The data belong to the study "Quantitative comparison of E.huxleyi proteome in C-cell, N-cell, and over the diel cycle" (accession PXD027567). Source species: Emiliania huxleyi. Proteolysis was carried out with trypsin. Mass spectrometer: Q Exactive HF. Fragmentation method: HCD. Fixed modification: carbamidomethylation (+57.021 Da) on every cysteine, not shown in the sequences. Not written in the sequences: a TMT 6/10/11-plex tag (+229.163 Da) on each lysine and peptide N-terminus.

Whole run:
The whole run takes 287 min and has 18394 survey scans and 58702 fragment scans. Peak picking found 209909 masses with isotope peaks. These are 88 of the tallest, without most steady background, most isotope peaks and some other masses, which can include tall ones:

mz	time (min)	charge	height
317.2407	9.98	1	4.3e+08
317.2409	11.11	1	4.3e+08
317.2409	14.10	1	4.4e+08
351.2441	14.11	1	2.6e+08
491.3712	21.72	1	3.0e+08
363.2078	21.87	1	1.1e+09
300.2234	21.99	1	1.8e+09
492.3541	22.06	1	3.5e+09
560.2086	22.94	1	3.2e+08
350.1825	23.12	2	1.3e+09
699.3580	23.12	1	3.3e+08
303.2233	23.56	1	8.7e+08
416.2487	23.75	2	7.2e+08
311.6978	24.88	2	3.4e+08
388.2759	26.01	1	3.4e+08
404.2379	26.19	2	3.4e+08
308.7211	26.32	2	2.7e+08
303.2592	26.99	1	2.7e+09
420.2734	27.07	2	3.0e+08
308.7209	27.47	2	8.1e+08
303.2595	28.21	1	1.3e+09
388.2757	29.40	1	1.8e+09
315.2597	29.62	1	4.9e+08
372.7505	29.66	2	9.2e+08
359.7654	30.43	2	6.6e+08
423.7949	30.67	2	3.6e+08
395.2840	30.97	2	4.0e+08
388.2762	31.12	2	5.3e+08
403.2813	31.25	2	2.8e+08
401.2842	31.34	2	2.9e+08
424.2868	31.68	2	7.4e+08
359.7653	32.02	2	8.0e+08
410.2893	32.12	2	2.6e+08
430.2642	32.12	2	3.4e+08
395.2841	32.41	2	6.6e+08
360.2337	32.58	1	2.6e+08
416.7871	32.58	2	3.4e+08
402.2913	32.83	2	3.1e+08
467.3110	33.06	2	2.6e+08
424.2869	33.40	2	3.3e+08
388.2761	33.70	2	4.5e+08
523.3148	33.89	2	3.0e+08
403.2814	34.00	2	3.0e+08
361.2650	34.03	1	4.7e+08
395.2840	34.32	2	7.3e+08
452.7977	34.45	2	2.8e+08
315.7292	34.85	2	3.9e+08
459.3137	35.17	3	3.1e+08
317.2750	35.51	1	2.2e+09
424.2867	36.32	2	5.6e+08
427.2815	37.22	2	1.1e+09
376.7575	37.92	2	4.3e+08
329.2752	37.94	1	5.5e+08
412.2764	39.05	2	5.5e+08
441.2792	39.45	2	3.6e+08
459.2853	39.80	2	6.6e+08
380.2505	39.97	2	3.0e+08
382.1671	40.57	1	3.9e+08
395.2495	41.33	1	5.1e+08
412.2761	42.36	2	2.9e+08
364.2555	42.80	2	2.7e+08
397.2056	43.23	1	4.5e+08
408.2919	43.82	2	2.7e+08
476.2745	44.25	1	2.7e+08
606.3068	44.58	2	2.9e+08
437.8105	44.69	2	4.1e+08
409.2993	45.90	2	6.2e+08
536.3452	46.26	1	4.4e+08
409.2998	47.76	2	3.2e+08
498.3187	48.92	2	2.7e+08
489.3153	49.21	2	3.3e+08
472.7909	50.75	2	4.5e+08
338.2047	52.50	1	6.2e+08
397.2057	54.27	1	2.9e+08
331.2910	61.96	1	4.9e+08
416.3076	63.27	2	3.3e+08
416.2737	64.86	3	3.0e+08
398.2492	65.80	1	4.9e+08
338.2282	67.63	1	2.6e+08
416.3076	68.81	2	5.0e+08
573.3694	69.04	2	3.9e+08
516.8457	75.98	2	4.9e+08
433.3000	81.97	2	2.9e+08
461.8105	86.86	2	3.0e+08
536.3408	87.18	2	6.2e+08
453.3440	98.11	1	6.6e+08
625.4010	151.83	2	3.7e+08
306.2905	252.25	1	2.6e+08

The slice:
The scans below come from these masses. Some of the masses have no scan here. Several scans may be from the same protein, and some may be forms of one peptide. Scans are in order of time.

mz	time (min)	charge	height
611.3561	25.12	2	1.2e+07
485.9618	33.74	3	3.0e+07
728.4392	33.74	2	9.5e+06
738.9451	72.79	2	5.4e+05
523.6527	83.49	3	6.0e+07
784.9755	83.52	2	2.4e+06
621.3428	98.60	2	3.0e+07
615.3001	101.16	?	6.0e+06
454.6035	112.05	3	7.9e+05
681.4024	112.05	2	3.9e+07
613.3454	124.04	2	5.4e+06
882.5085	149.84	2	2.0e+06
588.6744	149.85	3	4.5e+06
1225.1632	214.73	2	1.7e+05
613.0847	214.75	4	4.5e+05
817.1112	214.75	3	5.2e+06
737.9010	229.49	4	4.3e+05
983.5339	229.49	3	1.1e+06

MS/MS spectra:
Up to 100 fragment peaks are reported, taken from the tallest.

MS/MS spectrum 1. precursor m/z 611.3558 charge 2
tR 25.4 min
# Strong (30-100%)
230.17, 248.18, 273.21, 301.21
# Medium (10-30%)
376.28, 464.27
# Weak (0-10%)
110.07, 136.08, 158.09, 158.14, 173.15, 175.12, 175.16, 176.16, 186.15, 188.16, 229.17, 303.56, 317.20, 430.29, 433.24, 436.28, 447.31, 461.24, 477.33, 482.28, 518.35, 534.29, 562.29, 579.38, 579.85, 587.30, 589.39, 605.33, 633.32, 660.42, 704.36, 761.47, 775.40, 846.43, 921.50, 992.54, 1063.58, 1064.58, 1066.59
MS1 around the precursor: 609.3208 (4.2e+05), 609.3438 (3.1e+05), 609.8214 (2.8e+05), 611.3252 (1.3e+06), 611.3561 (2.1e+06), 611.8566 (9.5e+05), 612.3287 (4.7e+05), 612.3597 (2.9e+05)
Candidate: ACTAAAAK, 0.99
Protein: V-type proton ATPase subunit E (EHUX00137_LOCUS45757, A0A7S3TX83)
Assigned peaks: 376.28 = y1, 447.31 = y2, 518.35 = y3, 589.39 = y4, 660.42 = y5, 761.47 = y6, 921.50 = y7, 301.21 = b1, 461.24 = b2, 562.29 = b3, 633.32 = b4, 704.36 = b5, 775.40 = b6, 846.43 = b7, 430.29 = y2-17, 273.21 = a1, 433.24 = a2, 534.29 = a3, 605.33 = a4, 230.17 = cleaved tag

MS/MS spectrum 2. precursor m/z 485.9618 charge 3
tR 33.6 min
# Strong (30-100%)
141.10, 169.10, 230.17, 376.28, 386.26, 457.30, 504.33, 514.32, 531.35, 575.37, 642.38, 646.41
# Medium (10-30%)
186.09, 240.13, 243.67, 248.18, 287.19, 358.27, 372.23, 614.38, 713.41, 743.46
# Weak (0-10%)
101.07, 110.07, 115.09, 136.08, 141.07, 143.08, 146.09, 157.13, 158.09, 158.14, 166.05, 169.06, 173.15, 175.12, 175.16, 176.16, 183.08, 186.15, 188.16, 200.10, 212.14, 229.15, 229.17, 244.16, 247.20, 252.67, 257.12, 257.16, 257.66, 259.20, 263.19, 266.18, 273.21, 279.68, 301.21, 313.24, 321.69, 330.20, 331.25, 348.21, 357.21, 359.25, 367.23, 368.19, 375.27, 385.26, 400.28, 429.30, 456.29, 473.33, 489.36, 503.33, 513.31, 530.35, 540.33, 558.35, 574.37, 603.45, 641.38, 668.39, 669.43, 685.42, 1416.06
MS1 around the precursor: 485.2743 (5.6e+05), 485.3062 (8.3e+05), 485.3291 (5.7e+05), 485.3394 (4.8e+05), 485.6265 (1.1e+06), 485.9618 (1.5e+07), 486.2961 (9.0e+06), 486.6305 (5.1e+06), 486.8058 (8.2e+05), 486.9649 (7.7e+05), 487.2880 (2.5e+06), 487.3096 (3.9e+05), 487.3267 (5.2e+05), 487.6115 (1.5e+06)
Candidate: GVAGQAPAAQK, 0.99
Protein: V-type proton ATPase subunit E (EHUX00137_LOCUS45757, A0A7S3TX83)
Assigned peaks: 376.28 = y1, 504.33 = y2, 252.67 = y2(2+), 575.37 = y3, 646.41 = y4, 743.46 = y5, 372.23 = y5(2+), 287.19 = b1, 386.26 = b2, 457.30 = b3, 514.32 = b4, 642.38 = b5, 713.41 = b6, 359.25 = y1-17, 244.16 = y2-17(2+), 558.35 = y3-17, 279.68 = y3-17(2+), 259.20 = a1, 358.27 = a2, 429.30 = a3, 614.38 = a5, 685.42 = a6, 115.09 = int(AA-28), 141.10 = int(AP-28), 143.08 = int(AA), 158.09 = int(GQ-28), 169.10 = int(AP), 186.09 = int(GQ), 200.10 = int(QA), 240.13 = int(APA), 257.12 = int(AGQ), 368.19 = int(QAPA), 101.07 = imm(Q), 230.17 = cleaved tag

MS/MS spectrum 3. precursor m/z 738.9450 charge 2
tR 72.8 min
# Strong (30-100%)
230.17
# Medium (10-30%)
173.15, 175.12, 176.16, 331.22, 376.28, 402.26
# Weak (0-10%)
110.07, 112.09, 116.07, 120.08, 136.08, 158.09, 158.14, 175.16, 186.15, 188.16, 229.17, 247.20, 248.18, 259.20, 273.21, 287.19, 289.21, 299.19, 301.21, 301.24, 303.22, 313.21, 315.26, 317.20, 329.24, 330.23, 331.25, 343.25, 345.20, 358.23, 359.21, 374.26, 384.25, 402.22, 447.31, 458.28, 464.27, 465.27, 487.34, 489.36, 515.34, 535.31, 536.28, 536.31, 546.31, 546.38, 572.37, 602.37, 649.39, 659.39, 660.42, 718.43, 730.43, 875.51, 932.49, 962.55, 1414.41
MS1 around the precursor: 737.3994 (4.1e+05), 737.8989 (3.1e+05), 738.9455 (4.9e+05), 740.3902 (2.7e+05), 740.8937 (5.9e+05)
Candidate: TAISGSANGLK, 0.99
Protein: Uncharacterized protein (EHUX00137_LOCUS36225, A0A7S3WWB0)
Assigned peaks: 376.28 = y1, 489.36 = y2, 546.38 = y3, 660.42 = y4, 875.51 = y7, 962.55 = y8, 331.22 = b1, 402.26 = b2, 515.34 = b3, 602.37 = b4, 659.39 = b5, 384.25 = b2-18, 303.22 = a1, 374.26 = a2, 487.34 = a3, 730.43 = p-17(2+), 230.17 = cleaved tag

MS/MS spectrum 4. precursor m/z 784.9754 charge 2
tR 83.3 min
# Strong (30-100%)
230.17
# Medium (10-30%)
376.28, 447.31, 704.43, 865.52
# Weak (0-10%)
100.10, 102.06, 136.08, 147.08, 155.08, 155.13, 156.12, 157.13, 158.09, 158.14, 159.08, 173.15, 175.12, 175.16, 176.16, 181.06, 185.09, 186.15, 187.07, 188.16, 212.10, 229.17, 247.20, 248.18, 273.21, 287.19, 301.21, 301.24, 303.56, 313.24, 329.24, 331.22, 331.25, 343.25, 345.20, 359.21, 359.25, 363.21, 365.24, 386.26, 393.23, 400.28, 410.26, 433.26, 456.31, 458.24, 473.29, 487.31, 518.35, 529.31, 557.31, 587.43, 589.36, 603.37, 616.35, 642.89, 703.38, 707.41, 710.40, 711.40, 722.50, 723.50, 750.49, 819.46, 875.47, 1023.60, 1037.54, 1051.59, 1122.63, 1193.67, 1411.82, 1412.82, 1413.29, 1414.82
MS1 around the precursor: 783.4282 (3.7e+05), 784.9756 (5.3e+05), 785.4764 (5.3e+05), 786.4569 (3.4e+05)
Candidate: YKDWAAK, 0.99
Protein: V-type proton ATPase subunit E (EHUX00137_LOCUS45757, A0A7S3TX83)
Assigned peaks: 376.28 = y1, 447.31 = y2, 518.35 = y3, 704.43 = y4, 819.46 = y5, 393.23 = b1, 750.49 = b2, 865.52 = b3, 1051.59 = b4, 1122.63 = b5, 1193.67 = b6, 359.25 = y1-17, 365.24 = a1, 722.50 = a2, 1023.60 = a4, 136.08 = imm(Y), 230.17 = cleaved tag

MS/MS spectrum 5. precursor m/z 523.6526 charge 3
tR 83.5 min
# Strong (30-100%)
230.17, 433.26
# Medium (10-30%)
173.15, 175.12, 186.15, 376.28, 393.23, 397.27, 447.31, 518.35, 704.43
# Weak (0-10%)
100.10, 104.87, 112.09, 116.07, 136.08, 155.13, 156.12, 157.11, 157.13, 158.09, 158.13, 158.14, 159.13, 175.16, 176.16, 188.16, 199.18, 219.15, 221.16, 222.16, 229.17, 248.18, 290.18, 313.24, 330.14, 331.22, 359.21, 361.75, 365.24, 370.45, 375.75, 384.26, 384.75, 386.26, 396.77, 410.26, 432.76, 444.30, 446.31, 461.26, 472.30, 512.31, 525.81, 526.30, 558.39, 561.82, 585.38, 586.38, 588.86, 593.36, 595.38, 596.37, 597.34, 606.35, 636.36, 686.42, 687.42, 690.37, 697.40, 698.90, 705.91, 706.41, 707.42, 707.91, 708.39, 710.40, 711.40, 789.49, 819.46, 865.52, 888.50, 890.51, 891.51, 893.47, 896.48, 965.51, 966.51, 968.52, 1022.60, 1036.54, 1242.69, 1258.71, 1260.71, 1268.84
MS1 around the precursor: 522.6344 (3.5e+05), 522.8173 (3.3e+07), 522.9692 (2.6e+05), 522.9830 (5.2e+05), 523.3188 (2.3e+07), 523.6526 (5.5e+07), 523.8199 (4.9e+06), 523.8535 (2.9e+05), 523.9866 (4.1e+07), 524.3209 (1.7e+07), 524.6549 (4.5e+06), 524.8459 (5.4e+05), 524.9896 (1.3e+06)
Same neutral mass as scan 4, in a different charge state and at about the same time. Shared peaks include that scan's b1, b3, y1, y2, y3, y4 and y5.
Candidate: YKDWAAK, 0.99
Protein: V-type proton ATPase subunit E (EHUX00137_LOCUS45757, A0A7S3TX83)
Assigned peaks: 376.28 = y1, 447.31 = y2, 518.35 = y3, 704.43 = y4, 819.46 = y5, 588.86 = y6(2+), 393.23 = b1, 375.75 = b2(2+), 865.52 = b3, 433.26 = b3(2+), 526.30 = b4(2+), 561.82 = b5(2+), 597.34 = b6(2+), 686.42 = y4-18, 365.24 = a1, 136.08 = imm(Y), 230.17 = cleaved tag

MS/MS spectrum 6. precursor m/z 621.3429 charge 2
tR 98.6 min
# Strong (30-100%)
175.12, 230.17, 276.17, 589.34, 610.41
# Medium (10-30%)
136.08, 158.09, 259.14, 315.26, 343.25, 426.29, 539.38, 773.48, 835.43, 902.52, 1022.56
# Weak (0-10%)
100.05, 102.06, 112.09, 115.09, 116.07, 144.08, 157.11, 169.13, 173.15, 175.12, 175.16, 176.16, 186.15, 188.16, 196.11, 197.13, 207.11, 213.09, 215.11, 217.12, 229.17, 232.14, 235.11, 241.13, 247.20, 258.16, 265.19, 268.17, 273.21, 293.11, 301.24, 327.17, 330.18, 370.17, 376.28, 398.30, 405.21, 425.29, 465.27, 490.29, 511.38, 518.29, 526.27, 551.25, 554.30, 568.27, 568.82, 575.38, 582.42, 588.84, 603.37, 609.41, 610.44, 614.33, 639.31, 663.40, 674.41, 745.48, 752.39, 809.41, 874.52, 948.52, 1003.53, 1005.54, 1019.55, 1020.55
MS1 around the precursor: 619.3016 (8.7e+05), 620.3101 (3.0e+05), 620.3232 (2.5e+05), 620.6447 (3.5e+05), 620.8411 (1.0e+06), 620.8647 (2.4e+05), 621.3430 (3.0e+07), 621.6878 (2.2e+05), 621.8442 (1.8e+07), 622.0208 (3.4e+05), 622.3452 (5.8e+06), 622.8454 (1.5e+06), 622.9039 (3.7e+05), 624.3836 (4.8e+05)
Candidate: LM[Oxidation]LAYETR, 0.99
Protein: V-type proton ATPase subunit E (EHUX00137_LOCUS45757, A0A7S3TX83)
Assigned peaks: 175.12 = y1, 276.17 = y2, 405.21 = y3, 568.27 = y4, 639.31 = y5, 752.39 = y6, 343.25 = b1, 490.29 = b2, 603.37 = b3, 674.41 = b4, 157.11 = y1-18, 158.09 = y1-17, 258.16 = y2-18, 259.14 = y2-17, 551.25 = y4-17, 835.43 = y7-64, 426.29 = b2-64, 539.38 = b3-64, 610.41 = b4-64, 773.48 = b5-64, 902.52 = b6-64, 315.26 = a1, 575.38 = a3, 589.34 = p-64(2+), 207.11 = int(AY-28), 235.11 = int(AY), 293.11 = int(YE), 102.06 = imm(E), 112.09 = imm(R-17), 136.08 = imm(Y), 230.17 = cleaved tag

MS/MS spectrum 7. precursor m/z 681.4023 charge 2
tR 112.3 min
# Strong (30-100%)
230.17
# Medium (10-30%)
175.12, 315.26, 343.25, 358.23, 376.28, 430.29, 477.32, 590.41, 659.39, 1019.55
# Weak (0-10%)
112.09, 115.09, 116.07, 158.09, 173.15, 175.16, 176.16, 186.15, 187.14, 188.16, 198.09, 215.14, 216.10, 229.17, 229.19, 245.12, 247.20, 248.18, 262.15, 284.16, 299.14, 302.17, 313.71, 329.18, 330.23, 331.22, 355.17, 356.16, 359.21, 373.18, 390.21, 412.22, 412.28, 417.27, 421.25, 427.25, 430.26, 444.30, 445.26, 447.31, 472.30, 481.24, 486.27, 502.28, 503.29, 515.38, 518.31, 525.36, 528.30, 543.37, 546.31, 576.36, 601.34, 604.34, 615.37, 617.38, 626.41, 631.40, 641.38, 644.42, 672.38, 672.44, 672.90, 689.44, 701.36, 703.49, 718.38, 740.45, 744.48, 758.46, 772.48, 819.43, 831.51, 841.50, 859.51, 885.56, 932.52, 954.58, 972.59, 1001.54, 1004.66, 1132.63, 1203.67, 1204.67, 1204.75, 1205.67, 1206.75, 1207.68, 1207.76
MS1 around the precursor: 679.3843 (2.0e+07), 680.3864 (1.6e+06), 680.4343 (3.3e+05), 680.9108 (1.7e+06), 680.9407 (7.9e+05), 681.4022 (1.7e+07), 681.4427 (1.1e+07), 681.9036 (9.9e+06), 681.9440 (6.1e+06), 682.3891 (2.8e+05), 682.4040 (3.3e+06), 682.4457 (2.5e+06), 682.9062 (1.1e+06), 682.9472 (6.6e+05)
Candidate: ISLTNTLQSR, 0.99
Protein: V-type proton ATPase subunit E (EHUX00137_LOCUS45757, A0A7S3TX83)
Assigned peaks: 175.12 = y1, 262.15 = y2, 390.21 = y3, 503.29 = y4, 604.34 = y5, 718.38 = y6, 819.43 = y7, 932.52 = y8, 1019.55 = y9, 343.25 = b1, 430.29 = b2, 543.37 = b3, 644.42 = b4, 758.46 = b5, 859.51 = b6, 972.59 = b7, 158.09 = y1-17, 245.12 = y2-17, 373.18 = y3-17, 486.27 = y4-17, 701.36 = y6-17, 1001.54 = y9-18, 412.28 = b2-18, 525.36 = b3-18, 626.41 = b4-18, 740.45 = b5-18, 841.50 = b6-18, 954.58 = b7-18, 315.26 = a1, 515.38 = a3, 831.51 = a6, 284.16 = int(SLT-18), 302.17 = int(SLT), 329.18 = int(LTN), 112.09 = imm(R-17), 230.17 = cleaved tag

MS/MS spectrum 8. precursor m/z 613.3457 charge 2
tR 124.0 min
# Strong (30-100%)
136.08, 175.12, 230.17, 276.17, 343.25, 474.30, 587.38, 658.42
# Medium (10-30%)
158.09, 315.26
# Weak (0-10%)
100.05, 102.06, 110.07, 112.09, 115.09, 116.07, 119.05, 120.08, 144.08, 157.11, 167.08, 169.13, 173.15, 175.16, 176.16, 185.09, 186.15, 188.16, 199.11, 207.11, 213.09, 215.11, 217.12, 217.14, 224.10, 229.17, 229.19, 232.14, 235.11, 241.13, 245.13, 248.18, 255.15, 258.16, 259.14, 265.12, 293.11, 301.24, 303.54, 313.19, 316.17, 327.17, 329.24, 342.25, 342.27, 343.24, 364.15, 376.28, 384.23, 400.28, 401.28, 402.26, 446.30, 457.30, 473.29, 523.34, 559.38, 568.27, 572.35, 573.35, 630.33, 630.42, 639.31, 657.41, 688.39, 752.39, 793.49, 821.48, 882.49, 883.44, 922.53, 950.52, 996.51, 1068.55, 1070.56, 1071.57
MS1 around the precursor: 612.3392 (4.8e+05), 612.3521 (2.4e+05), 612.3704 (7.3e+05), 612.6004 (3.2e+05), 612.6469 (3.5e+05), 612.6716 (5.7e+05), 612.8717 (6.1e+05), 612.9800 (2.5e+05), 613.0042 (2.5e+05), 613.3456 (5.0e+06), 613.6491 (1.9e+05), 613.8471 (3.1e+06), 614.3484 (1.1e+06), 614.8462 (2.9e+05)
Compared with scan 6, the neutral mass is about 15.99 Da lighter. Shared peaks include that scan's b1, y1, y2, y4, y5 and y6. Moved by the same mass: that scan's b2 to 474.30, b3 to 587.38, b4 to 658.42.
Candidate: LMLAYETR, 0.99
Protein: V-type proton ATPase subunit E (EHUX00137_LOCUS45757, A0A7S3TX83)
Assigned peaks: 175.12 = y1, 276.17 = y2, 568.27 = y4, 639.31 = y5, 752.39 = y6, 883.44 = y7, 343.25 = b1, 474.30 = b2, 587.38 = b3, 658.42 = b4, 821.48 = b5, 950.52 = b6, 157.11 = y1-18, 158.09 = y1-17, 258.16 = y2-18, 259.14 = y2-17, 315.26 = a1, 446.30 = a2, 559.38 = a3, 630.42 = a4, 793.49 = a5, 922.53 = a6, 207.11 = int(AY-28), 217.14 = int(ML-28), 235.11 = int(AY), 245.13 = int(ML), 265.12 = int(YE-28), 293.11 = int(YE), 316.17 = int(MLA), 364.15 = int(AYE), 102.06 = imm(E), 112.09 = imm(R-17), 136.08 = imm(Y), 230.17 = cleaved tag

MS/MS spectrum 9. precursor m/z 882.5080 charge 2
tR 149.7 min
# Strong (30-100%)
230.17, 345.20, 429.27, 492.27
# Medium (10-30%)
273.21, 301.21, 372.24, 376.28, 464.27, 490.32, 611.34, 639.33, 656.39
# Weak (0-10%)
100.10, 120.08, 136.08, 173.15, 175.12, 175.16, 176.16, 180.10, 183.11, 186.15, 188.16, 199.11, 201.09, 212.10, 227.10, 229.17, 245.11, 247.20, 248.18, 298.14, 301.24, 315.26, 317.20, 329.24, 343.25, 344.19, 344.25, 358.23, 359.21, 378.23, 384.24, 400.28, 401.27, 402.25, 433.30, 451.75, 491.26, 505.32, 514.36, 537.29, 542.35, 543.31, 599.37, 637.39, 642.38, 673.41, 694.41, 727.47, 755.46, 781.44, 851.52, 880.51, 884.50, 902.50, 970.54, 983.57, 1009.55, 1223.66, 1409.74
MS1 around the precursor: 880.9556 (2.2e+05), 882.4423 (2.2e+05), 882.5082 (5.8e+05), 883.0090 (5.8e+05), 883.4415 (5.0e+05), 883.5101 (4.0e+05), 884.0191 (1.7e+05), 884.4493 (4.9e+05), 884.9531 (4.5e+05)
Candidate: AAGIGGVEVSGFGGK, 0.99
Protein: V-type proton ATPase subunit E (EHUX00137_LOCUS45757, A0A7S3TX83)
Assigned peaks: 376.28 = y1, 433.30 = y2, 490.32 = y3, 637.39 = y4, 694.41 = y5, 781.44 = y6, 880.51 = y7, 1009.55 = y8, 301.21 = b1, 372.24 = b2, 429.27 = b3, 542.35 = b4, 599.37 = b5, 656.39 = b6, 755.46 = b7, 884.50 = b8, 983.57 = b9, 273.21 = a1, 344.25 = a2, 401.27 = a3, 514.36 = a4, 727.47 = a7, 120.08 = imm(F), 230.17 = cleaved tag

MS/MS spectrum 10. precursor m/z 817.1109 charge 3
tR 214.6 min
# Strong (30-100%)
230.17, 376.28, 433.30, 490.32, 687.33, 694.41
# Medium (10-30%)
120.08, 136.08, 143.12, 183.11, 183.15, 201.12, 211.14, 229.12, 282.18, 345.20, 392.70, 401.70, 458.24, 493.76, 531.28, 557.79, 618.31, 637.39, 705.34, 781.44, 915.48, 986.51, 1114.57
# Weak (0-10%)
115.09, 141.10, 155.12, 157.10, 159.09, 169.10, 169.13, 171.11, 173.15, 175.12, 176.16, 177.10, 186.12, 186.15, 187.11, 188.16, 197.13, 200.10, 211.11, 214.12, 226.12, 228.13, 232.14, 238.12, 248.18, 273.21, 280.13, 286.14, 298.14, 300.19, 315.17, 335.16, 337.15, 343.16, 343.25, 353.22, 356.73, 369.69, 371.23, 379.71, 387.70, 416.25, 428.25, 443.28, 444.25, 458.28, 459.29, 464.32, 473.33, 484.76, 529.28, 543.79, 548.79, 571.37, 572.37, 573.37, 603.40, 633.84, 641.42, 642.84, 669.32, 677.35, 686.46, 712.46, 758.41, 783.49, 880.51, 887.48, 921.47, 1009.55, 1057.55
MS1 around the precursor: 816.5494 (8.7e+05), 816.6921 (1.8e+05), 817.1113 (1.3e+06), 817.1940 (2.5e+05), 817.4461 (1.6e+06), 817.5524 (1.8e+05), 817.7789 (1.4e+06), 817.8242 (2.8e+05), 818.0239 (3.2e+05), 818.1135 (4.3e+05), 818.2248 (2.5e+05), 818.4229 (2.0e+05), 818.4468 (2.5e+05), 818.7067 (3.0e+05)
Compared with scan 9, the neutral mass is about 685.31 Da heavier. Shared peaks include scan 9's y1, y2, y3, y4, y5, y6, y7 and y8. Shifted by that mass: scan 9's b1 to 986.51 (b7 here), b2 to 1057.55 (b8 here), b3 to 1114.57 (b9 here).
Candidate: WDSSPLAAGIGGVEVSGFGGK, 0.99
Protein: V-type proton ATPase subunit E (EHUX00137_LOCUS45757, A0A7S3TX83)
Assigned peaks: 376.28 = y1, 433.30 = y2, 490.32 = y3, 637.39 = y4, 694.41 = y5, 781.44 = y6, 880.51 = y7, 1009.55 = y8, 416.25 = b1, 531.28 = b2, 618.31 = b3, 705.34 = b4, 915.48 = b6, 986.51 = b7, 1057.55 = b8, 1114.57 = b9, 687.33 = b4-18, 677.35 = a4, 887.48 = a6, 143.12 = int(GI-28), 157.10 = int(GV), 169.10 = int(VS-18), 171.11 = int(GI), 183.15 = int(PL-28), 187.11 = int(VS), 200.10 = int(AAG), 201.12 = int(VE-28), 211.11 = int(VE-18), 211.14 = int(PL), 214.12 = int(GGV), 228.13 = int(GIG), 229.12 = int(VE), 282.18 = int(PLA), 286.14 = int(GVE), 343.16 = int(GGVE), 353.22 = int(PLAA), 120.08 = imm(F), 159.09 = imm(W), 230.17 = cleaved tag

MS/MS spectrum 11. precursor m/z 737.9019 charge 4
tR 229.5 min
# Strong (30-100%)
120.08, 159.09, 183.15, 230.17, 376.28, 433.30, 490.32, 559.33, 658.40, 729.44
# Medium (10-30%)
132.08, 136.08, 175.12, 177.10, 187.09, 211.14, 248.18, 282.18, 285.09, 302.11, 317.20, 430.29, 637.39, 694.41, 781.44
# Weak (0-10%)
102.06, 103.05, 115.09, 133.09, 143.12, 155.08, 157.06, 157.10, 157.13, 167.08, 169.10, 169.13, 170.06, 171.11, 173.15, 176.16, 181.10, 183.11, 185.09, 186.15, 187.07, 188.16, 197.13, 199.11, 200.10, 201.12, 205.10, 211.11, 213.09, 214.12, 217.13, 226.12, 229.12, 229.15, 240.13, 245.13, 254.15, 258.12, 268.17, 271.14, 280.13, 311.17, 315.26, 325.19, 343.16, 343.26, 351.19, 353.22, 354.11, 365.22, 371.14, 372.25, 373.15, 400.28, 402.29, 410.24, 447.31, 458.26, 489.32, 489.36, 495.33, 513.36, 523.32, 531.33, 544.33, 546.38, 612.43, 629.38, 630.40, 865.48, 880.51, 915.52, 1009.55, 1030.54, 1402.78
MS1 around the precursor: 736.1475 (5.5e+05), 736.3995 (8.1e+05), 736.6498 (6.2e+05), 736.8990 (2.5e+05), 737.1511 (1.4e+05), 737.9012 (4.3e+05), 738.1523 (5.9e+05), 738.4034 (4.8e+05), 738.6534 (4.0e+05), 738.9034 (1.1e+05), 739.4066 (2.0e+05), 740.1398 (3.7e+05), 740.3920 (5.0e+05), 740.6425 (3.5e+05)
Against scan 10, this peptide measures about 499.27 Da heavier. Shared peaks include scan 10's y1, y2, y3, y4, y5, y6, y7 and y8. Moved by the same mass: scan 10's b1 to 915.52 (b6 here), b2 to 1030.54 (b7 here).
Candidate: SIEVAWDSSPLAAGIGGVEVSGFGGK, 0.99
Protein: V-type proton ATPase subunit E (EHUX00137_LOCUS45757, A0A7S3TX83)
Assigned peaks: 376.28 = y1, 433.30 = y2, 490.32 = y3, 637.39 = y4, 694.41 = y5, 781.44 = y6, 880.51 = y7, 1009.55 = y8, 317.20 = b1, 430.29 = b2, 559.33 = b3, 658.40 = b4, 729.44 = b5, 915.52 = b6, 1030.54 = b7, 402.29 = a2, 531.33 = a3, 630.40 = a4, 143.12 = int(VA-28), 157.10 = int(GV), 167.08 = int(SP-18), 171.11 = int(VA), 177.10 = int(GF-28), 183.15 = int(PL-28), 185.09 = int(SP), 200.10 = int(AAG), 201.12 = int(EV-28), 205.10 = int(GF), 211.11 = int(EV-18), 211.14 = int(PL), 214.12 = int(GGV), 229.12 = int(EV), 258.12 = int(AW), 282.18 = int(PLA), 302.11 = int(WD), 343.16 = int(GGVE), 353.22 = int(PLAA), 373.15 = int(AWD), 410.24 = int(PLAAG), 523.32 = int(PLAAGI), 102.06 = imm(E), 120.08 = imm(F), 159.09 = imm(W), 230.17 = cleaved tag

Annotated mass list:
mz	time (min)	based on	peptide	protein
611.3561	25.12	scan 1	ACTAAAAK	V-type proton ATPase subunit E (A0A7S3TX83)
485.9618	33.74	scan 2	GVAGQAPAAQK	V-type proton ATPase subunit E (A0A7S3TX83)
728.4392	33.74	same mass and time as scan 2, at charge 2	GVAGQAPAAQK	V-type proton ATPase subunit E (A0A7S3TX83)
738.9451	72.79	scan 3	TAISGSANGLK	Uncharacterized protein (A0A7S3WWB0)
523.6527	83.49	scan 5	YKDWAAK	V-type proton ATPase subunit E (A0A7S3TX83)
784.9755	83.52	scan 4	YKDWAAK	V-type proton ATPase subunit E (A0A7S3TX83)
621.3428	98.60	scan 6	LM[Oxidation]LAYETR	V-type proton ATPase subunit E (A0A7S3TX83)
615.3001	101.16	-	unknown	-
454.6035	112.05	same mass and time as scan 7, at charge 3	ISLTNTLQSR	V-type proton ATPase subunit E (A0A7S3TX83)
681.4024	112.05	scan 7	ISLTNTLQSR	V-type proton ATPase subunit E (A0A7S3TX83)
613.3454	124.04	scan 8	LMLAYETR	V-type proton ATPase subunit E (A0A7S3TX83)
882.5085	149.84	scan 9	AAGIGGVEVSGFGGK	V-type proton ATPase subunit E (A0A7S3TX83)
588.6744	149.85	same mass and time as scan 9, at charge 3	AAGIGGVEVSGFGGK	V-type proton ATPase subunit E (A0A7S3TX83)
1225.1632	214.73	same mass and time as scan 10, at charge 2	WDSSPLAAGIGGVEVSGFGGK	V-type proton ATPase subunit E (A0A7S3TX83)
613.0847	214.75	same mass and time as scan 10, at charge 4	WDSSPLAAGIGGVEVSGFGGK	V-type proton ATPase subunit E (A0A7S3TX83)
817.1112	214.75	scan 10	WDSSPLAAGIGGVEVSGFGGK	V-type proton ATPase subunit E (A0A7S3TX83)
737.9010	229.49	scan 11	SIEVAWDSSPLAAGIGGVEVSGFGGK	V-type proton ATPase subunit E (A0A7S3TX83)
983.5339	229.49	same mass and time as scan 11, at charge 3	SIEVAWDSSPLAAGIGGVEVSGFGGK	V-type proton ATPase subunit E (A0A7S3TX83)

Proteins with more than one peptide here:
- Scans 1, 2, 4, 5, 6, 7, 8, 9, 10 and 11: 8 peptides of V-type proton ATPase subunit E (EHUX00137_LOCUS45757, A0A7S3TX83). These scans cover residues 153-178 and 187-230 of its 240 residues.